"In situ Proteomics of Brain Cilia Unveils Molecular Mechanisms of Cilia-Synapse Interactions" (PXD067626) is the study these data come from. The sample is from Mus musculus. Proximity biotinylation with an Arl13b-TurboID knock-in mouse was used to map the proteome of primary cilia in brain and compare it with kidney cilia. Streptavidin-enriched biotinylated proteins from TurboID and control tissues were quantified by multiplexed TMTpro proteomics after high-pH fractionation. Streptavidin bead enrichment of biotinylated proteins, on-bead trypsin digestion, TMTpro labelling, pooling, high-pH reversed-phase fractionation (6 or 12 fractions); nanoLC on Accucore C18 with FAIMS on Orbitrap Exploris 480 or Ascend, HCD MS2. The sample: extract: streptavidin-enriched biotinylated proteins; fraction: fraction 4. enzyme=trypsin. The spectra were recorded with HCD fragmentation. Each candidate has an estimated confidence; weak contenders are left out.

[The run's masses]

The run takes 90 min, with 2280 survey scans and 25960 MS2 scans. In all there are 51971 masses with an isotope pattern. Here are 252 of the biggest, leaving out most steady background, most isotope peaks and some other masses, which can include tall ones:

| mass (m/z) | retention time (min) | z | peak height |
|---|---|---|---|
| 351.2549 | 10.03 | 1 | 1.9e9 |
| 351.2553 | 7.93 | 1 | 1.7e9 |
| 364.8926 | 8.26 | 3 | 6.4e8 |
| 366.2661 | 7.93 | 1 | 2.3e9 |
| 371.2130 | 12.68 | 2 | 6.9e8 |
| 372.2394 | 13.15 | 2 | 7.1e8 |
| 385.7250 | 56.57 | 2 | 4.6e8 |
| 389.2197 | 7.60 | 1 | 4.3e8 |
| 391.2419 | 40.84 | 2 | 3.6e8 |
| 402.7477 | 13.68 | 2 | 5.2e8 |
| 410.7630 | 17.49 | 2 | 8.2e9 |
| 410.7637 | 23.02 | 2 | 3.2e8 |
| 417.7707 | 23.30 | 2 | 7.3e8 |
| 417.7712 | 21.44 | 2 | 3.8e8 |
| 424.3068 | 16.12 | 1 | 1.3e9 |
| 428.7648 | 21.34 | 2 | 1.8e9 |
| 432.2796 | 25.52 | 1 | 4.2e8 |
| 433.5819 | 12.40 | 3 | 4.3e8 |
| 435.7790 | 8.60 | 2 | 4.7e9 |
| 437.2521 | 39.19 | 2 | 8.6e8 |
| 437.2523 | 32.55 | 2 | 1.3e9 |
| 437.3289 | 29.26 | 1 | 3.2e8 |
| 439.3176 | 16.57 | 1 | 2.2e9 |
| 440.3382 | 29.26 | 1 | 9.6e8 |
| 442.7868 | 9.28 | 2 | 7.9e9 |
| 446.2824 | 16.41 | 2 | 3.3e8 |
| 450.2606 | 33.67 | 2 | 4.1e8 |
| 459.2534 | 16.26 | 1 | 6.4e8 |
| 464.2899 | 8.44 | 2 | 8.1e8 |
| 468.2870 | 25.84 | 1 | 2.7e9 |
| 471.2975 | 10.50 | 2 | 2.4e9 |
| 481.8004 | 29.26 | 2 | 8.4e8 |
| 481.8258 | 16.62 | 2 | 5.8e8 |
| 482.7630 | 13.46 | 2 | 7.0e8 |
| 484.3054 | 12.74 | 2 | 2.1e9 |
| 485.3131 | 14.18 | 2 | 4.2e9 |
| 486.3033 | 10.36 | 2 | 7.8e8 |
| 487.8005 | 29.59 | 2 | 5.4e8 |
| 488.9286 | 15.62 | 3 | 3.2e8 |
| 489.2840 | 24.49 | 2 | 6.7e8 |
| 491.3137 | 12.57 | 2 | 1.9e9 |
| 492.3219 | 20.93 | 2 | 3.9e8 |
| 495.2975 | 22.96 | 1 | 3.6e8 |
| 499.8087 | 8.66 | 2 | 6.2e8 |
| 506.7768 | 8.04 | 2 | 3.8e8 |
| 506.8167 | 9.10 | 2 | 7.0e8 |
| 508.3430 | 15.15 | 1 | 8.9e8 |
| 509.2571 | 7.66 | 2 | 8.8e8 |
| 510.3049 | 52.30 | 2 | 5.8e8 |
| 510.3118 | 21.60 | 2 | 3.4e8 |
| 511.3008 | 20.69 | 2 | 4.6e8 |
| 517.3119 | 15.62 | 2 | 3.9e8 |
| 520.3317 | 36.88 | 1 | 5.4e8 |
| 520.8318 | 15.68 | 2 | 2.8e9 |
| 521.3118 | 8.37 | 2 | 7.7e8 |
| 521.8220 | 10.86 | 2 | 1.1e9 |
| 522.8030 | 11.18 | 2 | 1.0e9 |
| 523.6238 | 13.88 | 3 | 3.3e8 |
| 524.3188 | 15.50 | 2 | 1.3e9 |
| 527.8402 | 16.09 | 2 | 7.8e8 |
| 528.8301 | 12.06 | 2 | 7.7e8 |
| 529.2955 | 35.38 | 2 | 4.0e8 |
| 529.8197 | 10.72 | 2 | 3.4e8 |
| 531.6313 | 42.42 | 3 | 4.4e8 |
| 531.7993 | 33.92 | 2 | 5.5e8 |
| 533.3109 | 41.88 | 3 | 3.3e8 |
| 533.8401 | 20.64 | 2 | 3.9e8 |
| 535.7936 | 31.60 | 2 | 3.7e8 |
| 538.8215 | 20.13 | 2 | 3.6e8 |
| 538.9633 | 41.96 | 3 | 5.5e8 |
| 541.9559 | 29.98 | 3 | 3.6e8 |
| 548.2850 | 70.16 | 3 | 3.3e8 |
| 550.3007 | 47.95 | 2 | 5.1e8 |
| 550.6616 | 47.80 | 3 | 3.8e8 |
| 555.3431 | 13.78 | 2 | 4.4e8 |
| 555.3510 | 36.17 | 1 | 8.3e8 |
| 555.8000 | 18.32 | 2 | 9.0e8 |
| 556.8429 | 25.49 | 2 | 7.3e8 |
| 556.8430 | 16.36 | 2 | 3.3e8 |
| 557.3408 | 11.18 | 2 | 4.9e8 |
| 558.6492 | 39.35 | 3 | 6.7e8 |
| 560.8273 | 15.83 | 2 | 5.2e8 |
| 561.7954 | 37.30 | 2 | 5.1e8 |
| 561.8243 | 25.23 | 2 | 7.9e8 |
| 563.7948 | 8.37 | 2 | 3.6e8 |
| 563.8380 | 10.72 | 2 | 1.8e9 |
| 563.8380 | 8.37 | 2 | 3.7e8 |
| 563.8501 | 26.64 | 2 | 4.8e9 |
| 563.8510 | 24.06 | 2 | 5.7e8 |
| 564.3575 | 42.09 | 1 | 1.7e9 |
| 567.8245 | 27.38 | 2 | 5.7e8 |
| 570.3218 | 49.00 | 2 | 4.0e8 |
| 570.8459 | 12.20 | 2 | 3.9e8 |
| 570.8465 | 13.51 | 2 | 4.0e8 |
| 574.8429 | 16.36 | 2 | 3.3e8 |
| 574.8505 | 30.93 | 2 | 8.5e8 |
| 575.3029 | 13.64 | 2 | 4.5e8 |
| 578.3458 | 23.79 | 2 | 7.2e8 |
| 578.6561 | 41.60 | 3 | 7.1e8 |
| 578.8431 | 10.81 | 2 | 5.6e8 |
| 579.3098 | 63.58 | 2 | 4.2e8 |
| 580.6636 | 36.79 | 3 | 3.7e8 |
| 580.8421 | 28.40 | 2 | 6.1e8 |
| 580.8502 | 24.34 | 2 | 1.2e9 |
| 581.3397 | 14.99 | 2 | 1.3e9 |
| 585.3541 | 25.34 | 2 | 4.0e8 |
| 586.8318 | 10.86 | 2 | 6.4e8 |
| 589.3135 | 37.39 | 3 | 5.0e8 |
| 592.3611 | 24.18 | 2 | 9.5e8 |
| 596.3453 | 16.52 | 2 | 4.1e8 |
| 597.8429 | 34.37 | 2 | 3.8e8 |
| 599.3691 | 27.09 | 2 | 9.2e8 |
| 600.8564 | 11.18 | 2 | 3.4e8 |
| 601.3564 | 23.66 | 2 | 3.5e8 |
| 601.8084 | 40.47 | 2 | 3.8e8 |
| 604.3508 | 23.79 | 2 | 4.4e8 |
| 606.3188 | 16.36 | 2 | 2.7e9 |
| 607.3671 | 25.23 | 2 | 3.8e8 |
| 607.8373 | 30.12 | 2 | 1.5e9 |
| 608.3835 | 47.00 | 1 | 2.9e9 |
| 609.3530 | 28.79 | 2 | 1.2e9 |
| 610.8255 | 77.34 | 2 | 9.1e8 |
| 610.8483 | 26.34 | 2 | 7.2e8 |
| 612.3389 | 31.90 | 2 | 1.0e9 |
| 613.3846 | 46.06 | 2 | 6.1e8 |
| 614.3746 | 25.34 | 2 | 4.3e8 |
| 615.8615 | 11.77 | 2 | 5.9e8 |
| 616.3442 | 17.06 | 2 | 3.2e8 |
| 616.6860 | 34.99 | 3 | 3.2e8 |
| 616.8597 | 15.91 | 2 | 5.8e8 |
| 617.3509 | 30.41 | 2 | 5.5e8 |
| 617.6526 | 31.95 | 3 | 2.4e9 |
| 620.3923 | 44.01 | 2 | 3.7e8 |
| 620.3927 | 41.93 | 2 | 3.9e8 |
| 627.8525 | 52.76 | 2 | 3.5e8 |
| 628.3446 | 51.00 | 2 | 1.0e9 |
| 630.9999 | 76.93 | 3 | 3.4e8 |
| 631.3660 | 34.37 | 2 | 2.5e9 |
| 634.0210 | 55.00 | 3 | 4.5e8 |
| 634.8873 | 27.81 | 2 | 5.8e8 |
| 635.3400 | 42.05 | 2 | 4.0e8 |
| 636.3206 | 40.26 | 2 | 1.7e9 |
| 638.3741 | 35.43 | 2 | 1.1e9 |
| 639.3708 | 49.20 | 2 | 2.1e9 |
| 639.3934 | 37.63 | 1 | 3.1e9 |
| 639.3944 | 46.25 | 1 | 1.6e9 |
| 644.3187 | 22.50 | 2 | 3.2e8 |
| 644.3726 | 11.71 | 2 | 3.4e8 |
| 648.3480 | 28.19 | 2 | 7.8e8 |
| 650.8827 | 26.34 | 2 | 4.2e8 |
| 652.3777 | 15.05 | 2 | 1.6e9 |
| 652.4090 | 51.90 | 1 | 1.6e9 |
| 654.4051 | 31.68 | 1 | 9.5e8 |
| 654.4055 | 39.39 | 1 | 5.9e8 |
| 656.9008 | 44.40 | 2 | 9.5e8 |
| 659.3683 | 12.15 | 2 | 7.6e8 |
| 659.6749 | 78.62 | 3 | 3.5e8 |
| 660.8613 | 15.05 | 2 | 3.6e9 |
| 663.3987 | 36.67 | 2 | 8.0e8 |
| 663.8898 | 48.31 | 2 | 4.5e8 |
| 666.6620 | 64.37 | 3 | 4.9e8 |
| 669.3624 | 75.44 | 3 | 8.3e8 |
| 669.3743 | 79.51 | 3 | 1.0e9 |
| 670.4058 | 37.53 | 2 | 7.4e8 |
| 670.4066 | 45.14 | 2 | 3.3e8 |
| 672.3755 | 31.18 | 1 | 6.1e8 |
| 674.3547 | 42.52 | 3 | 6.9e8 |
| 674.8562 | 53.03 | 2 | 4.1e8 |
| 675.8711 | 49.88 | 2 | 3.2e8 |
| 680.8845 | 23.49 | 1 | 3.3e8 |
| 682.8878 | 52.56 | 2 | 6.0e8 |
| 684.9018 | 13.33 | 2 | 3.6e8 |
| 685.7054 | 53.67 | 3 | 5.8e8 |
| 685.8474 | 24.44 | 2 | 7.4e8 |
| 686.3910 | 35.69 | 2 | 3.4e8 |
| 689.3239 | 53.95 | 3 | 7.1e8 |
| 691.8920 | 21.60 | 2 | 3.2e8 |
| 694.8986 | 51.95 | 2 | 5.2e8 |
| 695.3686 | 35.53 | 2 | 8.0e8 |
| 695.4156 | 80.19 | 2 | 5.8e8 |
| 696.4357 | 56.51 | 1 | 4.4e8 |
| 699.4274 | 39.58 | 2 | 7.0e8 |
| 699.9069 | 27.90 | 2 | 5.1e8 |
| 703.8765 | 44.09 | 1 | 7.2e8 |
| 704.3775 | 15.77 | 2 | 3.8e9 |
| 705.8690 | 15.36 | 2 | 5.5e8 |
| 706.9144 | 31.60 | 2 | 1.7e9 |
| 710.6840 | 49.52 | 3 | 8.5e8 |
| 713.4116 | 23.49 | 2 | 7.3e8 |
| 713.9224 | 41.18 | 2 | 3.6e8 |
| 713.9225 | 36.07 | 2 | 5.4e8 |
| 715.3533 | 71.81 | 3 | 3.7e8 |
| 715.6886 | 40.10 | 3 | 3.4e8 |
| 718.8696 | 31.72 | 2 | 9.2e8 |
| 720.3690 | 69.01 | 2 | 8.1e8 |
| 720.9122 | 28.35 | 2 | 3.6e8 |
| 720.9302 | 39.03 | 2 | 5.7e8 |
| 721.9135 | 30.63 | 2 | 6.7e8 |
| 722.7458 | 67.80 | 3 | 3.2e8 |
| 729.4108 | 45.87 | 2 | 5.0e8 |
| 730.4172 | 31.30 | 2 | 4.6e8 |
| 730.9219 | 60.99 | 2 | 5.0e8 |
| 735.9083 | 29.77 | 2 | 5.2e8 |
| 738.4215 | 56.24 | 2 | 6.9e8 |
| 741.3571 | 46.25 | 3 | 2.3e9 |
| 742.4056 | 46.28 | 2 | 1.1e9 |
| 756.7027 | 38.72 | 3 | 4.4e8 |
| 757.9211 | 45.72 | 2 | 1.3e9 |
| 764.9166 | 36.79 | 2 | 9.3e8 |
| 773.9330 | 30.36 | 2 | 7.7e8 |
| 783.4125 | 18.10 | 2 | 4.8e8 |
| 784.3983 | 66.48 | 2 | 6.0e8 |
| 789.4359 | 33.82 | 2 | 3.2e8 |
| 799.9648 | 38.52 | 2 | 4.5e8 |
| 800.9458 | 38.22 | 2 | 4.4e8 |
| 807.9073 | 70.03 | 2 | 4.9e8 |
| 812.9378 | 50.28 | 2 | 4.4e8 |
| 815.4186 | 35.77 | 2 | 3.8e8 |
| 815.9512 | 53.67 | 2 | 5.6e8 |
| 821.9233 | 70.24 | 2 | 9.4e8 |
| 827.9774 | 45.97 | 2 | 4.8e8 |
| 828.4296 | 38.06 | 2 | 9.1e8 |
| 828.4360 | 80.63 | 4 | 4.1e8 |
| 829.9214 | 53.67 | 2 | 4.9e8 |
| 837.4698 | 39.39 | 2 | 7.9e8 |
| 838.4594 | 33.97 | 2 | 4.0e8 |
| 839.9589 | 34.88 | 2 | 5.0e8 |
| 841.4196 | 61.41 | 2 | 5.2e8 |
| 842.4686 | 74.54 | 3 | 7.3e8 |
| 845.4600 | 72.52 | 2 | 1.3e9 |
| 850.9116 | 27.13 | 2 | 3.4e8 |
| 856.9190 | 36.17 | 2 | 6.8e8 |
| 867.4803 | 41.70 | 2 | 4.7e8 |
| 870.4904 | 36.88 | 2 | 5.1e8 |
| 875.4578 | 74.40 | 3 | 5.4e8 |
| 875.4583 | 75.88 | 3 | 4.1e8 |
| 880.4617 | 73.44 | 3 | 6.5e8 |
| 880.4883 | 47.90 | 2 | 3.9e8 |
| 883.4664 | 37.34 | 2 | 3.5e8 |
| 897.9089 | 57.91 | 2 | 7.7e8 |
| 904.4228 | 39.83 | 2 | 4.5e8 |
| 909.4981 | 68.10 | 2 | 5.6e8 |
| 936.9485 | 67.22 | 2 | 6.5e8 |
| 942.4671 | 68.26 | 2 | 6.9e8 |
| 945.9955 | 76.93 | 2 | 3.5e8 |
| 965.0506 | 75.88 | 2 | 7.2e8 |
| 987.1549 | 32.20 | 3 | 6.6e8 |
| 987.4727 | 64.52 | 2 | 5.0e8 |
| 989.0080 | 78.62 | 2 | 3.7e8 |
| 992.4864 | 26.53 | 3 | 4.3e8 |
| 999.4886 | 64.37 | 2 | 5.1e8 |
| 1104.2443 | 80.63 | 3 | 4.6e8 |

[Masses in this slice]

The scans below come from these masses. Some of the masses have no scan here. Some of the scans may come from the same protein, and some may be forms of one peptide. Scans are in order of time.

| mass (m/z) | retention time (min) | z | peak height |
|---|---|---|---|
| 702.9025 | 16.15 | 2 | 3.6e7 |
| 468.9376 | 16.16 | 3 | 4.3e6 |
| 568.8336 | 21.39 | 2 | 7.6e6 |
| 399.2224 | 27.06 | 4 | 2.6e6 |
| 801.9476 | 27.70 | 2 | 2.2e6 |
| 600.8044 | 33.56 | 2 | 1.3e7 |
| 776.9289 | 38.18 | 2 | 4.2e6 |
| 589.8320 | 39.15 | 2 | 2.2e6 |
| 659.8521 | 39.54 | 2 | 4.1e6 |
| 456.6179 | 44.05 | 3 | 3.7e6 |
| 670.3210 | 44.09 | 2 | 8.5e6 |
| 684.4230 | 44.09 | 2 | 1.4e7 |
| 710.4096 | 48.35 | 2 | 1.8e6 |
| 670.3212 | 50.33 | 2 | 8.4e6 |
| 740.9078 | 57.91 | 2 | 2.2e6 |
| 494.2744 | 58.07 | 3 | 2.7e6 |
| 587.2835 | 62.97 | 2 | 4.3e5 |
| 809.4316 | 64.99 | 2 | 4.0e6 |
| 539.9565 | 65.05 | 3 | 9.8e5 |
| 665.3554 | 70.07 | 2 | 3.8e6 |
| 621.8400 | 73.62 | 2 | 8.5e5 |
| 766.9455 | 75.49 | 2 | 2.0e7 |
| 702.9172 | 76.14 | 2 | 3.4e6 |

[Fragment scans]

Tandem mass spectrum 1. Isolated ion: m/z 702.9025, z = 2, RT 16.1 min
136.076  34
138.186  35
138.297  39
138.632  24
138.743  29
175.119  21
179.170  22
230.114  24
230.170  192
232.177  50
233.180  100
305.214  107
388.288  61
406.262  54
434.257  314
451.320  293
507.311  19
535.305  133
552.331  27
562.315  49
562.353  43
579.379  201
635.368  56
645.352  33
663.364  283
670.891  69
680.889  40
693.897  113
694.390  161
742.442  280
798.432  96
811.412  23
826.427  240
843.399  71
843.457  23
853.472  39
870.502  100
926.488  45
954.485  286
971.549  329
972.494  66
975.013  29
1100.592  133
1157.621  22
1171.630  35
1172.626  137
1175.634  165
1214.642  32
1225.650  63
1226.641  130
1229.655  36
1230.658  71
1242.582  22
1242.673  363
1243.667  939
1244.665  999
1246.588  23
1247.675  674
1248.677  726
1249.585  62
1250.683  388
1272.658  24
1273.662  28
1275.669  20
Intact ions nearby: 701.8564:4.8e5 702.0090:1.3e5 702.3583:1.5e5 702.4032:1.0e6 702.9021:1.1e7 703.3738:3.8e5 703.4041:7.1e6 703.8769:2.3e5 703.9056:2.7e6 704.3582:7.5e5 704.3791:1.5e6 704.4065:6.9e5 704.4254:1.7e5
Rank 1: [TMTpro]-EGATYQK[TMTpro] (0.95)
Source protein: VPS10 domain-containing receptor SorCS3 (Sorcs3, Q8VI51) (or a close relative)
Labelled peaks: 136.076 -> imm. Y, 230.114 -> GAT internal, 305.214 -> tag ion, 406.262 -> a1, 434.257 -> b1, 451.320 -> y1, 562.315 -> b3, 562.353 -> y2-NH3, 579.379 -> y2, 635.368 -> a4, 645.352 -> b4-H2O, 663.364 -> b4, 693.897 -> precursor-H2O²⁺, 694.390 -> precursor-NH3²⁺, 742.442 -> y3, 798.432 -> a5, 826.427 -> b5, 926.488 -> a6, 954.485 -> b6, 971.549 -> y6

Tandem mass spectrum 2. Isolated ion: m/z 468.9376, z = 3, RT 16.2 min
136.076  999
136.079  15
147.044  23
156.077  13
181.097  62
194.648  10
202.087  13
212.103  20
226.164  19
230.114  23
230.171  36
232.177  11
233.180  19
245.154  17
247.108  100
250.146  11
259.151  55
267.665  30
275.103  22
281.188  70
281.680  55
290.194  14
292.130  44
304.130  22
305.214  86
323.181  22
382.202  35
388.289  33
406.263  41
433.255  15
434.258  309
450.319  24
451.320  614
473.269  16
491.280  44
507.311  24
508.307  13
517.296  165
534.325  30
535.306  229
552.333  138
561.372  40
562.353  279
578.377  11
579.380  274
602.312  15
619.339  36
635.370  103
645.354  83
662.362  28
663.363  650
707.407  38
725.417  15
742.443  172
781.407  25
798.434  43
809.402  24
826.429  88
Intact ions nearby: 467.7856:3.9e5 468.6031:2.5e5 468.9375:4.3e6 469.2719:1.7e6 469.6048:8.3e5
Same neutral mass as scan 1, at another charge and at about the same time. Shared peaks include that scan's b1, b4, b5, y1, y2 and y3.
Rank 1: [TMTpro]-EGATYQK[TMTpro] (0.95)
Source protein: VPS10 domain-containing receptor SorCS3 (Sorcs3, Q8VI51) (or a close relative)
Labelled peaks: 136.076 -> imm. Y, 212.103 -> GAT-H2O internal, 226.164 -> y1²⁺, 230.114 -> GAT internal, 281.680 -> y2-NH3²⁺, 290.194 -> y2²⁺, 292.130 -> YQ internal, 305.214 -> tag ion, 406.263 -> a1, 434.258 -> b1, 451.320 -> y1, 473.269 -> b2-H2O, 491.280 -> b2, 534.325 -> a3, 561.372 -> y2-H2O, 562.353 -> y2-NH3, 579.380 -> y2, 635.370 -> a4, 645.354 -> b4-H2O, 663.363 -> b4, 725.417 -> y3-NH3, 742.443 -> y3, 798.434 -> a5, 826.429 -> b5

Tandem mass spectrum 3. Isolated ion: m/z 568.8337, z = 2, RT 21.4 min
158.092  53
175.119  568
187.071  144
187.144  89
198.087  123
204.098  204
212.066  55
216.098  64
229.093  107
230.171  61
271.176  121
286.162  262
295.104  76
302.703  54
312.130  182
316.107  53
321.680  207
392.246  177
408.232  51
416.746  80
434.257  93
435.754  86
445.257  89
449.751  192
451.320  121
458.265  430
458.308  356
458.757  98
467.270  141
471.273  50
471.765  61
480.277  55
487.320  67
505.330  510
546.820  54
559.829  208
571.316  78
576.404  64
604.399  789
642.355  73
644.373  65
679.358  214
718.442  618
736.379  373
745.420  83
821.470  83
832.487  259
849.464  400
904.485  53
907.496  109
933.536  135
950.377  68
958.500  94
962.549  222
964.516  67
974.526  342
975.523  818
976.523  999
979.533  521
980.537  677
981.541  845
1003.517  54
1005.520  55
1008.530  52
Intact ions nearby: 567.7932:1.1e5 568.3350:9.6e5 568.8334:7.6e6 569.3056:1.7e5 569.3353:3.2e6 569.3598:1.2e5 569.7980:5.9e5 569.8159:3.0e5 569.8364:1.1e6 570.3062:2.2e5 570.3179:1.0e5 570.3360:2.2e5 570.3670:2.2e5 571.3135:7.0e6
Rank 1: [TMTpro]-STGEGIIR (0.99)
Source protein: Calsyntenin-1 (Clstn1, Q9EPL2)
Labelled peaks: 158.092 -> y1-NH3, 175.119 -> y1, 271.176 -> y2-NH3, 392.246 -> b1, 458.308 -> y4, 559.829 -> precursor-H2O²⁺, 644.373 -> y6, 679.358 -> b4, 736.379 -> b5, 745.420 -> y7, 821.470 -> a6, 849.464 -> b6, 962.549 -> b7

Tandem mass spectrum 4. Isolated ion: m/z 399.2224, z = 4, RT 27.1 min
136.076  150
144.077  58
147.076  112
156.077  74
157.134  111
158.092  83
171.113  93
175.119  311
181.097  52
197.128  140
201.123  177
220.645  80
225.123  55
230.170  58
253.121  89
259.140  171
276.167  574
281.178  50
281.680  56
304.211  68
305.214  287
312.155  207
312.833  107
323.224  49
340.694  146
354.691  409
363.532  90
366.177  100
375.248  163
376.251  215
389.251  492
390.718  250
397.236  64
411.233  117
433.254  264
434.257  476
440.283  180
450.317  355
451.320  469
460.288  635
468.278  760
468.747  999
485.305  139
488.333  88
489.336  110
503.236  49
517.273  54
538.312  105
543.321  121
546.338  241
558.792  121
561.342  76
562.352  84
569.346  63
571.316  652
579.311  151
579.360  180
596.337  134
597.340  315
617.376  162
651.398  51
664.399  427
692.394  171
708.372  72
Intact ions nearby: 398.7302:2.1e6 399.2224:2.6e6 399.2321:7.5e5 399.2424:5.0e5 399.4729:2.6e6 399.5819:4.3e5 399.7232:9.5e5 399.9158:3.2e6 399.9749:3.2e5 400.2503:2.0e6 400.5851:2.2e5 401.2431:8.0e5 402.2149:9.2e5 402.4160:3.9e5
Rank 1: [TMTpro]-EHHIDPTAITR (0.99)
Source protein: Predicted gene 20431 (Gm20431, E9PY39)
Labelled peaks: 158.092 -> y1-NH3, 175.119 -> y1, 259.140 -> y2-NH3, 276.167 -> y2, 305.214 -> tag ion, 312.833 -> b5³⁺, 354.691 -> b3²⁺, 366.177 -> HID internal, 389.251 -> y3, 411.233 -> b4²⁺, 434.257 -> b1, 460.288 -> y4, 468.747 -> b5²⁺, 503.236 -> HHID internal, 517.273 -> b6²⁺, 543.321 -> a2, 558.792 -> b7-H2O²⁺, 571.316 -> b2, 708.372 -> b3

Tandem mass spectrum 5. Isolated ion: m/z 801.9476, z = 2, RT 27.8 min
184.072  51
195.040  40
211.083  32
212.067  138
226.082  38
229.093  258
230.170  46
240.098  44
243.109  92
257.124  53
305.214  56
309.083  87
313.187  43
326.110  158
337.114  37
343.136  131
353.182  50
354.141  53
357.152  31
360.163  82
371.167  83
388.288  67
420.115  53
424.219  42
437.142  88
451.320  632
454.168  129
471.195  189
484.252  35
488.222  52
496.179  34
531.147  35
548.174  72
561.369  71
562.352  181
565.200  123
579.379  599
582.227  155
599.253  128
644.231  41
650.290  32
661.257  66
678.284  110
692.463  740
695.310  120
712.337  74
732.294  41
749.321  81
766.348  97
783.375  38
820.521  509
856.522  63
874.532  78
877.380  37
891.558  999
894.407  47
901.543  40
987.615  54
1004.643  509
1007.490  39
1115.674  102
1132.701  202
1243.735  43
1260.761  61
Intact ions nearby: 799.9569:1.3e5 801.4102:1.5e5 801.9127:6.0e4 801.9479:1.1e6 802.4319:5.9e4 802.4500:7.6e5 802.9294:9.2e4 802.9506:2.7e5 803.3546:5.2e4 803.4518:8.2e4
Rank 1: NNNQQLAQLQK[TMTpro] (0.99)
Source protein: Nck-associated protein 1 (Nckap1, P28660)
Labelled peaks: 211.083 -> b2-H2O, 212.067 -> b2-NH3, 229.093 -> b2, 243.109 -> NQ internal, 257.124 -> QQ internal, 305.214 -> tag ion, 313.187 -> QLA internal, 326.110 -> b3-NH3, 343.136 -> b3, 357.152 -> NNQ internal, 371.167 -> NQQ internal, 451.320 -> y1, 454.168 -> b4-NH3, 471.195 -> b4, 484.252 -> NQQL internal, 561.369 -> y2-H2O, 562.352 -> y2-NH3, 579.379 -> y2, 582.227 -> b5-NH3, 599.253 -> b5, 692.463 -> y3, 695.310 -> b6-NH3, 712.337 -> b6, 766.348 -> b7-NH3, 783.375 -> b7, 820.521 -> y4, 874.532 -> y5-NH3, 891.558 -> y5, 894.407 -> b8-NH3, 987.615 -> y6-NH3, 1004.643 -> y6, 1007.490 -> b9-NH3, 1115.674 -> y7-NH3, 1132.701 -> y7, 1243.735 -> y8-NH3, 1260.761 -> y8

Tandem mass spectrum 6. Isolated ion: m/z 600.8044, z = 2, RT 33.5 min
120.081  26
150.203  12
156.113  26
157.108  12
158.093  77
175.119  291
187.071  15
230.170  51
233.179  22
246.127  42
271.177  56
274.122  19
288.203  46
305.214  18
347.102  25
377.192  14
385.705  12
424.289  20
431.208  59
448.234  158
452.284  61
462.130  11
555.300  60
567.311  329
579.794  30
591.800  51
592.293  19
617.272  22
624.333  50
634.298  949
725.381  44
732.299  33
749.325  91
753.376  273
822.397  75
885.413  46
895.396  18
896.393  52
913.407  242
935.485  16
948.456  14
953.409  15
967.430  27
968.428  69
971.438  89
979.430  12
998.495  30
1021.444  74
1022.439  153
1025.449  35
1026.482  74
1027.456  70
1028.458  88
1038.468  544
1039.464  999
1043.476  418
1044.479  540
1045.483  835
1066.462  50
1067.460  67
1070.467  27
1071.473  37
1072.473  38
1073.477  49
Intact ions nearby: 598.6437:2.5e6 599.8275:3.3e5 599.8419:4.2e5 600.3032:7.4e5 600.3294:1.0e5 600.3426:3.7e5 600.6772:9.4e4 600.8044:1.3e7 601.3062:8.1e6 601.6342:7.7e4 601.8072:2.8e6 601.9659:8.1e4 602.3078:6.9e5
Rank 1: [TMTpro]-FDGEC[Carbamidomethyl]LR (0.99)
Source protein: Tomoregulin-2 (Tmeff2, Q9QYM9)
Labelled peaks: 120.081 -> imm. F, 157.108 -> y1-H2O, 158.093 -> y1-NH3, 175.119 -> y1, 271.177 -> y2-NH3, 288.203 -> y2, 305.214 -> tag ion, 347.102 -> GEC[Carbamidomethyl] internal, 424.289 -> a1, 431.208 -> y3-NH3, 448.234 -> y3, 452.284 -> b1, 462.130 -> DGEC[Carbamidomethyl] internal, 567.311 -> b2, 591.800 -> precursor-H2O²⁺, 592.293 -> precursor-NH3²⁺, 617.272 -> y5-NH3, 624.333 -> b3, 634.298 -> y5, 725.381 -> a4, 732.299 -> y6-NH3, 749.325 -> y6, 753.376 -> b4, 885.413 -> a5, 895.396 -> b5-H2O, 913.407 -> b5, 998.495 -> a6, 1026.482 -> b6

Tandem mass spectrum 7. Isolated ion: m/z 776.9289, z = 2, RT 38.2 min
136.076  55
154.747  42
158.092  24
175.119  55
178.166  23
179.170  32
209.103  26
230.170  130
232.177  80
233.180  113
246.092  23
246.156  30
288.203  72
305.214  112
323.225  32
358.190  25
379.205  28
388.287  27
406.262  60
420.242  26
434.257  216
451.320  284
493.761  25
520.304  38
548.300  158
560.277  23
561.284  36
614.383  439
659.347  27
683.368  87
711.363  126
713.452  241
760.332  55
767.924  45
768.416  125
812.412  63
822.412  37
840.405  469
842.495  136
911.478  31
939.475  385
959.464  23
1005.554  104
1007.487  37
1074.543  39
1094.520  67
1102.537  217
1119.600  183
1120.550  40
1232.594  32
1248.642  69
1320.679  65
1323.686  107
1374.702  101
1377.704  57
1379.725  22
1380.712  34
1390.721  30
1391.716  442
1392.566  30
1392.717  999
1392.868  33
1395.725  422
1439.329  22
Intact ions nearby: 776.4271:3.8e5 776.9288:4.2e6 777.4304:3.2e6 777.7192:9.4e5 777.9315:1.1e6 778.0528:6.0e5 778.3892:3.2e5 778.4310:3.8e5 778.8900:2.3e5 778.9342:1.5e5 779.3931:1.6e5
Rank 1: [TMTpro]-ENYEVYK[TMTpro] (0.99)
Source protein: DnaJ homolog subfamily C member 25 (Dnajc25, A2ALW5)
Labelled peaks: 136.076 -> imm. Y, 305.214 -> tag ion, 406.262 -> a1, 434.257 -> b1, 451.320 -> y1, 520.304 -> a2, 548.300 -> b2, 614.383 -> y2, 683.368 -> a3, 711.363 -> b3, 713.452 -> y3, 767.924 -> precursor-H2O²⁺, 768.416 -> precursor-NH3²⁺, 812.412 -> a4, 840.405 -> b4, 842.495 -> y4, 911.478 -> a5, 939.475 -> b5, 1005.554 -> y5, 1074.543 -> a6, 1102.537 -> b6, 1119.600 -> y6

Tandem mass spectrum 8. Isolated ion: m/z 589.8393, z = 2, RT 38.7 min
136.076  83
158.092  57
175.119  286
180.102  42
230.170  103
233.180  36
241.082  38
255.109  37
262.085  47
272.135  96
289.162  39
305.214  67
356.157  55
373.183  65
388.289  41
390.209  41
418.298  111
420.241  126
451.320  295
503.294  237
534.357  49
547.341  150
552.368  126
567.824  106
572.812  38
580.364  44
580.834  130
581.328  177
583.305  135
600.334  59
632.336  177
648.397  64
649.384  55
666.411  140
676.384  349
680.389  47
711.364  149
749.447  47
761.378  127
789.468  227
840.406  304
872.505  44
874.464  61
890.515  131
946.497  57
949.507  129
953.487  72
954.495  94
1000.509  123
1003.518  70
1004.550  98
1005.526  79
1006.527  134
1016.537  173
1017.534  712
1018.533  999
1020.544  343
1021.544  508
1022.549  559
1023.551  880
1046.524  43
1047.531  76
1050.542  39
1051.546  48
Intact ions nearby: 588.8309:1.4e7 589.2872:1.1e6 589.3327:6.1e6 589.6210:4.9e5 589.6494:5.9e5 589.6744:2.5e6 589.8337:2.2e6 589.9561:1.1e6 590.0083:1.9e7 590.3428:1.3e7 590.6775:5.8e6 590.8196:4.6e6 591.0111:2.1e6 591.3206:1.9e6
Rank 1: [TMTpro]-LEELTNR (0.99)
Source protein: Coiled-coil domain-containing protein 6 (Ccdc6, D3YZP9)
Labelled peaks: 158.092 -> y1-NH3, 175.119 -> y1, 272.135 -> y2-NH3, 289.162 -> y2, 305.214 -> tag ion, 373.183 -> y3-NH3, 390.209 -> y3, 418.298 -> b1, 503.294 -> y4, 547.341 -> b2, 580.834 -> precursor-H2O²⁺, 581.328 -> precursor-NH3²⁺, 632.336 -> y5, 676.384 -> b3, 761.378 -> y6, 789.468 -> b4, 872.505 -> b5-H2O, 890.515 -> b5, 1004.550 -> b6

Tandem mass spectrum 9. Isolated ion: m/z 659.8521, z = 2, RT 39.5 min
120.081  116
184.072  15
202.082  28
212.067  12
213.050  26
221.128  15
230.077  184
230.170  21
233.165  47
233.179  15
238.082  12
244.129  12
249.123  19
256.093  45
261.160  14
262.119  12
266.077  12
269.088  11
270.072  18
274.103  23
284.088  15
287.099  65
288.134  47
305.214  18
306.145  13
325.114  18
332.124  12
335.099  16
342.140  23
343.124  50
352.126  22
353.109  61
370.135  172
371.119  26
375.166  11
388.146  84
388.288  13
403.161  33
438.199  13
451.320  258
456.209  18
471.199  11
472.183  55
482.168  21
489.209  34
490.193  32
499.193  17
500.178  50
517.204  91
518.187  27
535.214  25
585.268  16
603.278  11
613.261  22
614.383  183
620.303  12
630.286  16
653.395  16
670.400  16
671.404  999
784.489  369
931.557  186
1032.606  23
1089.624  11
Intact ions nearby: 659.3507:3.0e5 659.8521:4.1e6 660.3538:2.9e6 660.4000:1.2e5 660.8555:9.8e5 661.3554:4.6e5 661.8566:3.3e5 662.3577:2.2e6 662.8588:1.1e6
Rank 1: NDGTFIGYK[TMTpro] (0.99)
Source protein: RAC-alpha serine/threonine-protein kinase (Akt1, P31750)
Labelled peaks: 120.081 -> imm. F, 202.082 -> a2, 212.067 -> b2-H2O, 213.050 -> b2-NH3, 221.128 -> TF-CO internal, 230.077 -> b2, 233.165 -> FI-CO internal, 249.123 -> TF internal, 256.093 -> DGT-H2O internal, 261.160 -> FI internal, 269.088 -> b3-H2O, 270.072 -> b3-NH3, 274.103 -> DGT internal, 287.099 -> b3, 288.134 -> GTF-H2O internal, 305.214 -> tag ion, 306.145 -> GTF internal, 370.135 -> b4-H2O, 371.119 -> b4-NH3, 388.146 -> b4, 451.320 -> y1, 517.204 -> b5-H2O, 518.187 -> b5-NH3, 535.214 -> b5, 614.383 -> y2, 630.286 -> b6-H2O, 653.395 -> y3-H2O, 671.404 -> y3, 784.489 -> y4, 931.557 -> y5, 1032.606 -> y6, 1089.624 -> y7

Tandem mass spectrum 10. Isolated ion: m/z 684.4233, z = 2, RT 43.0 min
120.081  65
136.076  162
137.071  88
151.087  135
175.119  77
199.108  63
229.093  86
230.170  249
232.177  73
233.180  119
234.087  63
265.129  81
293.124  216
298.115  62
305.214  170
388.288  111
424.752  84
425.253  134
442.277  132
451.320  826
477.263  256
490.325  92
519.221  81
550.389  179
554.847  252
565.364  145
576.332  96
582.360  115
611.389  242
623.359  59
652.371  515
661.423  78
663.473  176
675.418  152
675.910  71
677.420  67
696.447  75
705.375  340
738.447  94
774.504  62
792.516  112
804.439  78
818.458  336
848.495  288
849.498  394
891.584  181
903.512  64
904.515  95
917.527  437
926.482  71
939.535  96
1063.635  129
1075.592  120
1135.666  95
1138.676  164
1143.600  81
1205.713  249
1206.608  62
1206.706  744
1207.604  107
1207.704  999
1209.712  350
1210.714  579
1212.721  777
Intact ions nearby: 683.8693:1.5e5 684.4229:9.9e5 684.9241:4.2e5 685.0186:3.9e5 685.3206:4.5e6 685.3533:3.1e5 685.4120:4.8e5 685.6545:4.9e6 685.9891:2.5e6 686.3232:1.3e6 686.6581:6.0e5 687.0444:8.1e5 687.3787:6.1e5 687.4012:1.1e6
Rank 1: [TMTpro]-GDVEIVK[TMTpro] (0.95)
Source protein: Ankyrin repeat and sterile alpha motif domain-containing protein 1B (Anks1b, Q8BIZ1)
Labelled peaks: 305.214 -> tag ion, 451.320 -> y1, 477.263 -> b2, 550.389 -> y2, 576.332 -> b3, 663.473 -> y3, 675.418 -> precursor-H2O²⁺, 675.910 -> precursor-NH3²⁺, 705.375 -> b4, 774.504 -> y4-H2O, 792.516 -> y4, 818.458 -> b5, 891.584 -> y5, 917.527 -> b6

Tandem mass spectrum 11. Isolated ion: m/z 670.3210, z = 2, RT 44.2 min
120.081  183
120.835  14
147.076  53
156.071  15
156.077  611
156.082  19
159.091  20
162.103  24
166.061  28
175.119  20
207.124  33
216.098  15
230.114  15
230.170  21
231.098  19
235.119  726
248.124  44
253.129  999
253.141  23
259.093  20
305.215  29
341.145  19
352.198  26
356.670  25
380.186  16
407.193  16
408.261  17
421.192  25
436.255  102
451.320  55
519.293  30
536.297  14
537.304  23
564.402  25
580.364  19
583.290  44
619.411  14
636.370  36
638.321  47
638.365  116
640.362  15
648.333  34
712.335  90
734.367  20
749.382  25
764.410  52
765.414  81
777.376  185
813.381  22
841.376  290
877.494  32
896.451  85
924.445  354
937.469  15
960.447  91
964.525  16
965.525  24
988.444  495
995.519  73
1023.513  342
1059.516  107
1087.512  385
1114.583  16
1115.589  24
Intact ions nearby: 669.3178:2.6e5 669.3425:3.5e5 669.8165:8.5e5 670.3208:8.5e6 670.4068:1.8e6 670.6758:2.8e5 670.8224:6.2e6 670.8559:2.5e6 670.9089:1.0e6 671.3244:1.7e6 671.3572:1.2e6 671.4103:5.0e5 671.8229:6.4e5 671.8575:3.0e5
Rank 1: [TMTpro]-MM[Oxidation]EEFVPH (0.95)
Source protein: Nck-associated protein 1 (Nckap1, P28660)
Labelled peaks: 120.081 -> imm. F, 156.077 -> y1, 231.098 -> EE-CO internal, 235.119 -> y2-H2O, 253.129 -> y2, 259.093 -> EE internal, 305.215 -> tag ion, 352.198 -> y3, 408.261 -> a1, 436.255 -> b1, 519.293 -> b2-CH4SO, 583.290 -> b2, 638.321 -> precursor-CH4SO²⁺, 648.333 -> b3-CH4SO, 712.335 -> b3, 777.376 -> b4-CH4SO, 813.381 -> a4, 841.376 -> b4, 924.445 -> b5-CH4SO, 960.447 -> a5, 988.444 -> b5, 1023.513 -> b6-CH4SO, 1059.516 -> a6, 1087.512 -> b6

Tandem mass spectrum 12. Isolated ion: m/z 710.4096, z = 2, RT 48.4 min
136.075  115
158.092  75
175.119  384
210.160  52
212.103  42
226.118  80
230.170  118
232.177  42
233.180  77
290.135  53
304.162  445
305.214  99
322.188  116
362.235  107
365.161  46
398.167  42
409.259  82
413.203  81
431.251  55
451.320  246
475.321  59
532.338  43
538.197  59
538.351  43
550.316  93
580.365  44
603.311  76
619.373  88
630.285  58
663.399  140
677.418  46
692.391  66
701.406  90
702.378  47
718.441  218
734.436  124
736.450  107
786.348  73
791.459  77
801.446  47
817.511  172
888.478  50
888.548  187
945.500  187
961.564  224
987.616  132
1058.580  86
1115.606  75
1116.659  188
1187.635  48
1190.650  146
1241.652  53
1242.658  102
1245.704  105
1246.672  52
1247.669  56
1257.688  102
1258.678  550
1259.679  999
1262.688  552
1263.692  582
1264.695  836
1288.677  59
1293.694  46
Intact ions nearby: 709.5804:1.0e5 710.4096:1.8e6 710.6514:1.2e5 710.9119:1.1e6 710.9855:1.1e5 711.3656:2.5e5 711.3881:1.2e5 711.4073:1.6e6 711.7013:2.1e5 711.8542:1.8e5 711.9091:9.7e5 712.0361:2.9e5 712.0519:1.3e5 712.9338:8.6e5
Rank 1: [TMTpro]-GLGSVVAVEER (0.99)
Source protein: Epididymis-specific alpha-mannosidase (Man2b2, O54782)
Labelled peaks: 158.092 -> y1-NH3, 175.119 -> y1, 304.162 -> y2, 305.214 -> tag ion, 362.235 -> b1, 475.321 -> b2, 532.338 -> b3, 603.311 -> y5, 619.373 -> b4, 701.406 -> precursor-H2O²⁺, 702.378 -> y6, 718.441 -> b5, 801.446 -> y7, 817.511 -> b6, 888.478 -> y8, 888.548 -> b7, 945.500 -> y9, 987.616 -> b8, 1058.580 -> y10, 1116.659 -> b9, 1245.704 -> b10

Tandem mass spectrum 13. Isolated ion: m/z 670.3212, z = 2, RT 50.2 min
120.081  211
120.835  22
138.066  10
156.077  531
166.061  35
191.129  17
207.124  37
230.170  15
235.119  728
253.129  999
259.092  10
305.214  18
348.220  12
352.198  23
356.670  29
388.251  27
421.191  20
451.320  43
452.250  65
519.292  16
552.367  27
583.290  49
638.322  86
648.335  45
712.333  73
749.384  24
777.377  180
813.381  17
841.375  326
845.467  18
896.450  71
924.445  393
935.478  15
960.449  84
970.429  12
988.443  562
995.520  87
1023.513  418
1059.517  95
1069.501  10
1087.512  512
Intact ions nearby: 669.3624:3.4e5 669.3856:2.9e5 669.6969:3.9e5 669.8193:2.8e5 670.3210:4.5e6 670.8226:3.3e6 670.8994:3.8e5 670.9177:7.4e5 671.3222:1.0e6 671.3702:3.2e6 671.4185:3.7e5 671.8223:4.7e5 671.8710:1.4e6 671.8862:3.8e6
The same precursor as scan 11, but 6 min later. A modification may sit on another residue here, which would move the fragments between the two sites. Shared peaks include scan 11's b2, b3, b4, b5, b6, y1, y2 and y3.
Rank 1: [TMTpro]-M[Oxidation]MEEFVPH (0.98)
Source protein: Nck-associated protein 1 (Nckap1, P28660)
Labelled peaks: 120.081 -> imm. F, 138.066 -> y1-H2O, 156.077 -> y1, 235.119 -> y2-H2O, 253.129 -> y2, 259.092 -> EE internal, 305.214 -> tag ion, 352.198 -> y3, 452.250 -> b1, 519.292 -> b2-CH4SO, 583.290 -> b2, 638.322 -> precursor-CH4SO²⁺, 648.335 -> b3-CH4SO, 712.333 -> b3, 777.377 -> b4-CH4SO, 813.381 -> a4, 841.375 -> b4, 924.445 -> b5-CH4SO, 960.449 -> a5, 970.429 -> b5-H2O, 988.443 -> b5, 1023.513 -> b6-CH4SO, 1059.517 -> a6, 1069.501 -> b6-H2O, 1087.512 -> b6

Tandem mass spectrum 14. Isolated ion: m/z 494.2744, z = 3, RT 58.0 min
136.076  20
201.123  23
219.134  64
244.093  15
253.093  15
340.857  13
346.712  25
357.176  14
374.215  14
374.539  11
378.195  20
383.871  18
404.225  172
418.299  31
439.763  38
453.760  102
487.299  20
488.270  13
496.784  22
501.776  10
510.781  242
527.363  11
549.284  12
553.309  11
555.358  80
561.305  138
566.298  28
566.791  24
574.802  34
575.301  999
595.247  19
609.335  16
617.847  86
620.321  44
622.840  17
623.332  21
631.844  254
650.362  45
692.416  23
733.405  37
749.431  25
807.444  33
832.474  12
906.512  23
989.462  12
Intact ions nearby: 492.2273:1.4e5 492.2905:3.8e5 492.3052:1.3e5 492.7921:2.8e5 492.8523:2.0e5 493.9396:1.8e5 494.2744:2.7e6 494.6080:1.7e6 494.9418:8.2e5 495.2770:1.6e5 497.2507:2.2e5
Rank 1: [TMTpro]-IHHDVNELLS (0.99)
Source protein: Gamma-tubulin complex component 2 (Tubgcp2, Q921G8)
Labelled peaks: 201.123 -> y2-H2O, 219.134 -> y2, 244.093 -> NE internal, 253.093 -> HD internal, 346.712 -> b3²⁺, 357.176 -> NEL internal, 404.225 -> b4²⁺, 418.299 -> b1, 453.760 -> b5²⁺, 488.270 -> precursor-H2O³⁺, 501.776 -> b6-H2O²⁺, 510.781 -> b6²⁺, 527.363 -> a2, 555.358 -> b2, 566.298 -> b7-H2O²⁺, 566.791 -> b7-NH3²⁺, 575.301 -> y5, 622.840 -> b8-H2O²⁺, 623.332 -> b8-NH3²⁺, 631.844 -> b8²⁺, 692.416 -> b3, 807.444 -> b4, 906.512 -> b5

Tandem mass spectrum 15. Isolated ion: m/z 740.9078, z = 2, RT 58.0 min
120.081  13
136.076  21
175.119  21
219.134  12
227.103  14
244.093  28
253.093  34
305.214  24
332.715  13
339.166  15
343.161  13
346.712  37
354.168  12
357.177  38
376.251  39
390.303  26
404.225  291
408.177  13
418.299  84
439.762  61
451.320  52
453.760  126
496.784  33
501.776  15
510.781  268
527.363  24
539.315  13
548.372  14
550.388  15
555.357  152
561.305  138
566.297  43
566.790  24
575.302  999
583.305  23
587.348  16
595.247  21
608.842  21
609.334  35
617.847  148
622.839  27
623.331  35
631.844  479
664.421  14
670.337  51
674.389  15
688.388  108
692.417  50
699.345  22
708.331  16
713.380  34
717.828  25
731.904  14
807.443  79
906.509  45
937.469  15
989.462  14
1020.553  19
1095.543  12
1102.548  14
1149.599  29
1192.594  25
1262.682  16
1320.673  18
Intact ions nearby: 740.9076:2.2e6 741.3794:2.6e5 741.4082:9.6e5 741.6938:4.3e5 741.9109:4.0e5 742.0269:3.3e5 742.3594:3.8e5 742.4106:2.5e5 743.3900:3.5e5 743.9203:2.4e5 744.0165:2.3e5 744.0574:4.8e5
The same neutral mass as scan 14, at another charge and at about the same time. Shared peaks include that scan's b3, b4, b5, b5²⁺, b6²⁺, b8²⁺, y2 and y5.
Rank 1: [TMTpro]-IHHDVNELLS (0.99)
Source protein: Gamma-tubulin complex component 2 (Tubgcp2, Q921G8)
Labelled peaks: 219.134 -> y2, 244.093 -> NE internal, 253.093 -> HD internal, 305.214 -> tag ion, 339.166 -> NEL-H2O internal, 343.161 -> VNE internal, 357.177 -> NEL internal, 390.303 -> a1, 418.299 -> b1, 453.760 -> b5²⁺, 501.776 -> b6-H2O²⁺, 510.781 -> b6²⁺, 527.363 -> a2, 555.357 -> b2, 566.297 -> b7-H2O²⁺, 566.790 -> b7-NH3²⁺, 575.302 -> y5, 622.839 -> b8-H2O²⁺, 623.331 -> b8-NH3²⁺, 631.844 -> b8²⁺, 664.421 -> a3, 688.388 -> b9²⁺, 692.417 -> b3, 731.904 -> precursor-H2O²⁺, 807.443 -> b4, 906.509 -> b5, 1020.553 -> b6, 1149.599 -> b7, 1262.682 -> b8

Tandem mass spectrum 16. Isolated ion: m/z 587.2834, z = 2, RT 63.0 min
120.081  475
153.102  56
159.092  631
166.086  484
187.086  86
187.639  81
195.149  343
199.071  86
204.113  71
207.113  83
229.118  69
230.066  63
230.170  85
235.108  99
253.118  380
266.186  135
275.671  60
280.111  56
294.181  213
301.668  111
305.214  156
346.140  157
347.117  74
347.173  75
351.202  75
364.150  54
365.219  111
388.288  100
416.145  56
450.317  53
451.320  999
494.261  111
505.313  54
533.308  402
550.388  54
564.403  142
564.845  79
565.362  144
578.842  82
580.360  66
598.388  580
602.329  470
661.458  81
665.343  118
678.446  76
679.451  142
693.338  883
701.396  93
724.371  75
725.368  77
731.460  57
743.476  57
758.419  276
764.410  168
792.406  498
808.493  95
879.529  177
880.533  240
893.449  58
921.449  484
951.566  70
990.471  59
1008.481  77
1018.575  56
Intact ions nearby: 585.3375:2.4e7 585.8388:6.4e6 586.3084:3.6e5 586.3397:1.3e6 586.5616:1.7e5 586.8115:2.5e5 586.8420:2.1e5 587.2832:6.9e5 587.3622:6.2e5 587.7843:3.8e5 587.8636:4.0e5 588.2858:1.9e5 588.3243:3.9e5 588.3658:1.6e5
Rank 1: unassigned

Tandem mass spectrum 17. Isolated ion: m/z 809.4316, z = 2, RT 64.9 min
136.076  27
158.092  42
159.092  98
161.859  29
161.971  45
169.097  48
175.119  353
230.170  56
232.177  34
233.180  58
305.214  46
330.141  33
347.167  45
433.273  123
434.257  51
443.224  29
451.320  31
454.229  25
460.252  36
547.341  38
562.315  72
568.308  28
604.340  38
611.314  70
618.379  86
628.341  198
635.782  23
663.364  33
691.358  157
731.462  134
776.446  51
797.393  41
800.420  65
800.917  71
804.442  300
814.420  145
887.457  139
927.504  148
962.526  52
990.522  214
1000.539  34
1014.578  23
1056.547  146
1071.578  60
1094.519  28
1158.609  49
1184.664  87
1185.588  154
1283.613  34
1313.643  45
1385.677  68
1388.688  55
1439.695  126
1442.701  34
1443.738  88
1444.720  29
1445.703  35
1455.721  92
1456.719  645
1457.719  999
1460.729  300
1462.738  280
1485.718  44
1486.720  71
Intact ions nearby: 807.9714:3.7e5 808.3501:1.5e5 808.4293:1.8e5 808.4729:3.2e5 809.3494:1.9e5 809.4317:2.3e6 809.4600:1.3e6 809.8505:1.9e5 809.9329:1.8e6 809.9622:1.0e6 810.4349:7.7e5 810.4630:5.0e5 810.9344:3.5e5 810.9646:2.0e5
Rank 1: [TMTpro]-QEEIWPALGDR (0.99)
Source protein: Huntingtin (Htt, P42859)
Labelled peaks: 158.092 -> y1-NH3, 159.092 -> imm. W, 175.119 -> y1, 305.214 -> tag ion, 330.141 -> y3-NH3, 347.167 -> y3, 433.273 -> b1, 443.224 -> y4-NH3, 454.229 -> PALGD internal, 460.252 -> y4, 562.315 -> b2, 611.314 -> y6-NH3, 628.341 -> y6, 663.364 -> a3, 691.358 -> b3, 776.446 -> a4, 797.393 -> y7-NH3, 800.420 -> precursor-H2O²⁺, 800.917 -> precursor-NH3²⁺, 804.442 -> b4, 814.420 -> y7, 927.504 -> y8, 962.526 -> a5, 990.522 -> b5, 1056.547 -> y9, 1158.609 -> b7, 1185.588 -> y10, 1443.738 -> b10

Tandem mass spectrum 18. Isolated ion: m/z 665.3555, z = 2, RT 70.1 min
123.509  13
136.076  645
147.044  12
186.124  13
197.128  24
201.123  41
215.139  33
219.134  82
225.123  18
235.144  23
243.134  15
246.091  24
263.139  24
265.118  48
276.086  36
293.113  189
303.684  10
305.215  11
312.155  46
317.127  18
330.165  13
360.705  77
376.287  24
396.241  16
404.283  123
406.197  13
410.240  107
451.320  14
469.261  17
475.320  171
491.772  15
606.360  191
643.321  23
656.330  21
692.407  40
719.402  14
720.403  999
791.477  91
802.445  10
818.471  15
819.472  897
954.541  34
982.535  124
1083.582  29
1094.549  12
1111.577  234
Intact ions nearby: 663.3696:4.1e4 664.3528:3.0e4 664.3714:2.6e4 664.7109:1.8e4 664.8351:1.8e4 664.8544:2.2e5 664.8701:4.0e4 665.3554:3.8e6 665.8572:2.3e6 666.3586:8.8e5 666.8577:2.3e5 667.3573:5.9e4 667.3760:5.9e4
Rank 1: [TMTpro]-VAMNVYELS (0.99)
Source protein: Nck-associated protein 1 (Nckap1, P28660)
Labelled peaks: 136.076 -> imm. Y, 201.123 -> y2-H2O, 215.139 -> EL-CO internal, 219.134 -> y2, 225.123 -> EL-H2O internal, 235.144 -> VY-CO internal, 243.134 -> EL internal, 246.091 -> MN internal, 263.139 -> VY internal, 265.118 -> YE-CO internal, 293.113 -> YE internal, 305.215 -> tag ion, 317.127 -> AMN internal, 330.165 -> y3-H2O, 376.287 -> a1, 404.283 -> b1, 406.197 -> YEL internal, 475.320 -> b2, 606.360 -> b3, 692.407 -> a4, 720.403 -> b4, 791.477 -> a5, 802.445 -> b5-NH3, 819.472 -> b5, 954.541 -> a6, 982.535 -> b6, 1083.582 -> a7, 1094.549 -> b7-NH3, 1111.577 -> b7

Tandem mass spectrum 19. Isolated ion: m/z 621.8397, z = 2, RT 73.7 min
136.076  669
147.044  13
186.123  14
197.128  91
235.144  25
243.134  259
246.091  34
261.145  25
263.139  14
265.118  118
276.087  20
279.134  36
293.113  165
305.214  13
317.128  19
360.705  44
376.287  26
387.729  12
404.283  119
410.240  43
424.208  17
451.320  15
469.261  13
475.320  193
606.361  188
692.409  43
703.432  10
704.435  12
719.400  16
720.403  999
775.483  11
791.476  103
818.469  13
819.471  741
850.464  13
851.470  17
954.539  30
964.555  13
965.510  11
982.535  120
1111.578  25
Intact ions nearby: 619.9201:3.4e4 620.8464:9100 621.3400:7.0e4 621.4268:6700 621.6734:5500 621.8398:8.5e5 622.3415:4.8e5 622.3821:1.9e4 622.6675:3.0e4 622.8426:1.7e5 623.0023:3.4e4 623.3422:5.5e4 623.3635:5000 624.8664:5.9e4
Against scan 18, this peptide measures about 87.03 Da lighter. Recurring here: scan 18's b1, b2, b3, b4, b5, b6 and b7.
Rank 1: [TMTpro]-VAMNVYEL (0.99)
Source protein: Nck-associated protein 1 (Nckap1, P28660)
Labelled peaks: 136.076 -> imm. Y, 235.144 -> VY-CO internal, 243.134 -> y2-H2O, 246.091 -> MN internal, 261.145 -> y2, 263.139 -> VY internal, 265.118 -> YE-CO internal, 293.113 -> YE internal, 305.214 -> tag ion, 317.128 -> AMN internal, 376.287 -> a1, 404.283 -> b1, 424.208 -> y3, 475.320 -> b2, 606.361 -> b3, 692.409 -> a4, 720.403 -> b4, 791.476 -> a5, 819.471 -> b5, 954.539 -> a6, 965.510 -> b6-NH3, 982.535 -> b6, 1111.578 -> b7

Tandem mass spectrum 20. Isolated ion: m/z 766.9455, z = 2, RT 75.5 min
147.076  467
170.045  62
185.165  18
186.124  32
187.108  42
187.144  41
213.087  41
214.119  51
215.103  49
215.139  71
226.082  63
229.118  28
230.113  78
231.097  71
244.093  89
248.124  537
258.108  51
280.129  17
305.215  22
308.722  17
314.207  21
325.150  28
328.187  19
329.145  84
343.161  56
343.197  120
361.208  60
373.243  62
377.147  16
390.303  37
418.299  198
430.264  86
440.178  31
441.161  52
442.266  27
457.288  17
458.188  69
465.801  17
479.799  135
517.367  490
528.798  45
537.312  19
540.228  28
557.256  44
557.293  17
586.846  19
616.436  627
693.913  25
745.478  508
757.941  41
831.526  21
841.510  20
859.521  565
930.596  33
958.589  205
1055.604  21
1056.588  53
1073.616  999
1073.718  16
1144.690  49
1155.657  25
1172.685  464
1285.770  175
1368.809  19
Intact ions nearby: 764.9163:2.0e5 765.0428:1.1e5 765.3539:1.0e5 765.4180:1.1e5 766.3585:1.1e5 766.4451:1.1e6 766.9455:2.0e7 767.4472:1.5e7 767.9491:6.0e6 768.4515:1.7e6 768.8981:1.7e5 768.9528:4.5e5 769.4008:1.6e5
Rank 1: [TMTpro]-LVVENVDVLTQ (0.99)
Source protein: Nck-associated protein 1 (Nckap1, P28660)
Labelled peaks: 147.076 -> y1, 186.124 -> NV-CO internal, 187.108 -> VD-CO internal, 187.144 -> LT-CO internal, 214.119 -> NV internal, 215.103 -> VD internal, 215.139 -> LT internal, 226.082 -> EN-H2O internal, 229.118 -> VE internal, 230.113 -> y2-H2O, 231.097 -> y2-NH3, 244.093 -> EN internal, 248.124 -> y2, 305.215 -> tag ion, 314.207 -> VLT internal, 325.150 -> VEN-H2O internal, 328.187 -> VVE internal, 329.145 -> NVD internal, 343.161 -> VEN internal, 343.197 -> y3-H2O, 361.208 -> y3, 390.303 -> a1, 418.299 -> b1, 442.266 -> y4-H2O, 458.188 -> ENVD internal, 517.367 -> b2, 557.293 -> y5-H2O, 616.436 -> b3, 745.478 -> b4, 757.941 -> precursor-H2O²⁺, 831.526 -> a5, 841.510 -> b5-H2O, 859.521 -> b5, 930.596 -> a6, 958.589 -> b6, 1055.604 -> b7-H2O, 1056.588 -> b7-NH3, 1073.616 -> b7, 1144.690 -> a8, 1155.657 -> b8-NH3, 1172.685 -> b8, 1285.770 -> b9, 1368.809 -> b10-H2O

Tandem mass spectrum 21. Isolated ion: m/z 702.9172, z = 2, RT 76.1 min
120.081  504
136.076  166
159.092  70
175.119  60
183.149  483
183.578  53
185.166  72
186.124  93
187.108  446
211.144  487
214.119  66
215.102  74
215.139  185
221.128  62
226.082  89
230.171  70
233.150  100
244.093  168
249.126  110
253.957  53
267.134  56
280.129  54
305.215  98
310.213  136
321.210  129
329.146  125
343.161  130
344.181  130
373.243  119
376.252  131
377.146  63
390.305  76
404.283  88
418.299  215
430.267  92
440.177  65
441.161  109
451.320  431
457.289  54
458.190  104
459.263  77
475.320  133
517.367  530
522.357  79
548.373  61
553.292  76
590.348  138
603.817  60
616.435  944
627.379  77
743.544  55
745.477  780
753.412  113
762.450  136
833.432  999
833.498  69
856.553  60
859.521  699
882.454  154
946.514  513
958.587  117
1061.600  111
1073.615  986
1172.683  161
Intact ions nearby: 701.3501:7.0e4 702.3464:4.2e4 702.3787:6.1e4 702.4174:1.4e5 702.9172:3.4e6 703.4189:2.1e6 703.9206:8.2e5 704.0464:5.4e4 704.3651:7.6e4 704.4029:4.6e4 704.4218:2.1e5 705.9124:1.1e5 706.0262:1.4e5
Relative to scan 20, the neutral mass is about 128.06 Da lighter. The peaks in common include scan 20's b1, b2, b3, b4, b5, b6, b7 and b8. Moved by the same mass: scan 20's y3 to 233.150 (y2 here).
Rank 1: [TMTpro]-LVVENVDVLT (0.99)
Source protein: Nck-associated protein 1 (Nckap1, P28660)
Labelled peaks: 215.139 -> y2-H2O, 233.150 -> y2, 305.215 -> tag ion, 329.146 -> NVD internal, 343.161 -> VEN internal, 390.305 -> a1, 418.299 -> b1, 458.190 -> ENVD internal, 517.367 -> b2, 616.435 -> b3, 745.477 -> b4, 859.521 -> b5, 958.587 -> b6, 1073.615 -> b7, 1172.683 -> b8

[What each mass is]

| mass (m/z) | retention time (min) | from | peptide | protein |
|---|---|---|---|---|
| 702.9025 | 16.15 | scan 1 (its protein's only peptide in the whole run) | [TMTpro]-EGATYQK[TMTpro] | Sorcs3 (or a close relative) (rests on one peptide) |
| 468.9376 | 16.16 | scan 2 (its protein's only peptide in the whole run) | [TMTpro]-EGATYQK[TMTpro] | Sorcs3 (or a close relative) (rests on one peptide) |
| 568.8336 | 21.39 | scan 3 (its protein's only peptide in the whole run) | [TMTpro]-STGEGIIR | Clstn1 (rests on one peptide) |
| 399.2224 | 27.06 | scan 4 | [TMTpro]-EHHIDPTAITR | Predicted gene 20431 (E9PY39) |
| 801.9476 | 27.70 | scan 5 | NNNQQLAQLQK[TMTpro] | Nckap1 |
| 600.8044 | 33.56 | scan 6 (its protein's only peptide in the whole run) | [TMTpro]-FDGEC[Carbamidomethyl]LR | Tmeff2 (rests on one peptide) |
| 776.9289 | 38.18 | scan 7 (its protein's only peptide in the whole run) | [TMTpro]-ENYEVYK[TMTpro] | Dnajc25 (rests on one peptide) |
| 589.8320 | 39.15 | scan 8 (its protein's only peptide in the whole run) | [TMTpro]-LEELTNR | Ccdc6 (rests on one peptide) |
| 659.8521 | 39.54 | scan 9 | NDGTFIGYK[TMTpro] | Akt1 |
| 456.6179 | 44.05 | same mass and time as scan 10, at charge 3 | [TMTpro]-GDVEIVK[TMTpro] | Anks1b |
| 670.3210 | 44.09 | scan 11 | [TMTpro]-MM[Oxidation]EEFVPH | Nckap1 |
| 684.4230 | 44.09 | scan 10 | [TMTpro]-GDVEIVK[TMTpro] | Anks1b |
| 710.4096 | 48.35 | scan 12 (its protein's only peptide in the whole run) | [TMTpro]-GLGSVVAVEER | Man2b2 (rests on one peptide) |
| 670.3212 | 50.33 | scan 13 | [TMTpro]-M[Oxidation]MEEFVPH | Nckap1 |
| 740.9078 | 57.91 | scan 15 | [TMTpro]-IHHDVNELLS | Tubgcp2 |
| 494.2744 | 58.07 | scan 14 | [TMTpro]-IHHDVNELLS | Tubgcp2 |
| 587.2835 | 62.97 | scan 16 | not assigned | - |
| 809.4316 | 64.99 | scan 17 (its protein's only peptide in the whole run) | [TMTpro]-QEEIWPALGDR | Htt (rests on one peptide) |
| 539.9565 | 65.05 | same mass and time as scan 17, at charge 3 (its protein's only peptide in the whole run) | [TMTpro]-QEEIWPALGDR | Htt (rests on one peptide) |
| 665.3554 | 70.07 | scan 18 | [TMTpro]-VAMNVYELS | Nckap1 |
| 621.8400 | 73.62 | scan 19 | [TMTpro]-VAMNVYEL | Nckap1 |
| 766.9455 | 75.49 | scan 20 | [TMTpro]-LVVENVDVLTQ | Nckap1 |
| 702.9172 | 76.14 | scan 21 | [TMTpro]-LVVENVDVLT | Nckap1 |

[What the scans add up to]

- Scans 5, 11, 13, 18, 19, 20 and 21: 6 peptides of Nck-associated protein 1 (Nckap1, P28660). These scans cover residues 71-81, 192-199, 869-879 and 954-962 of its 1128 residues.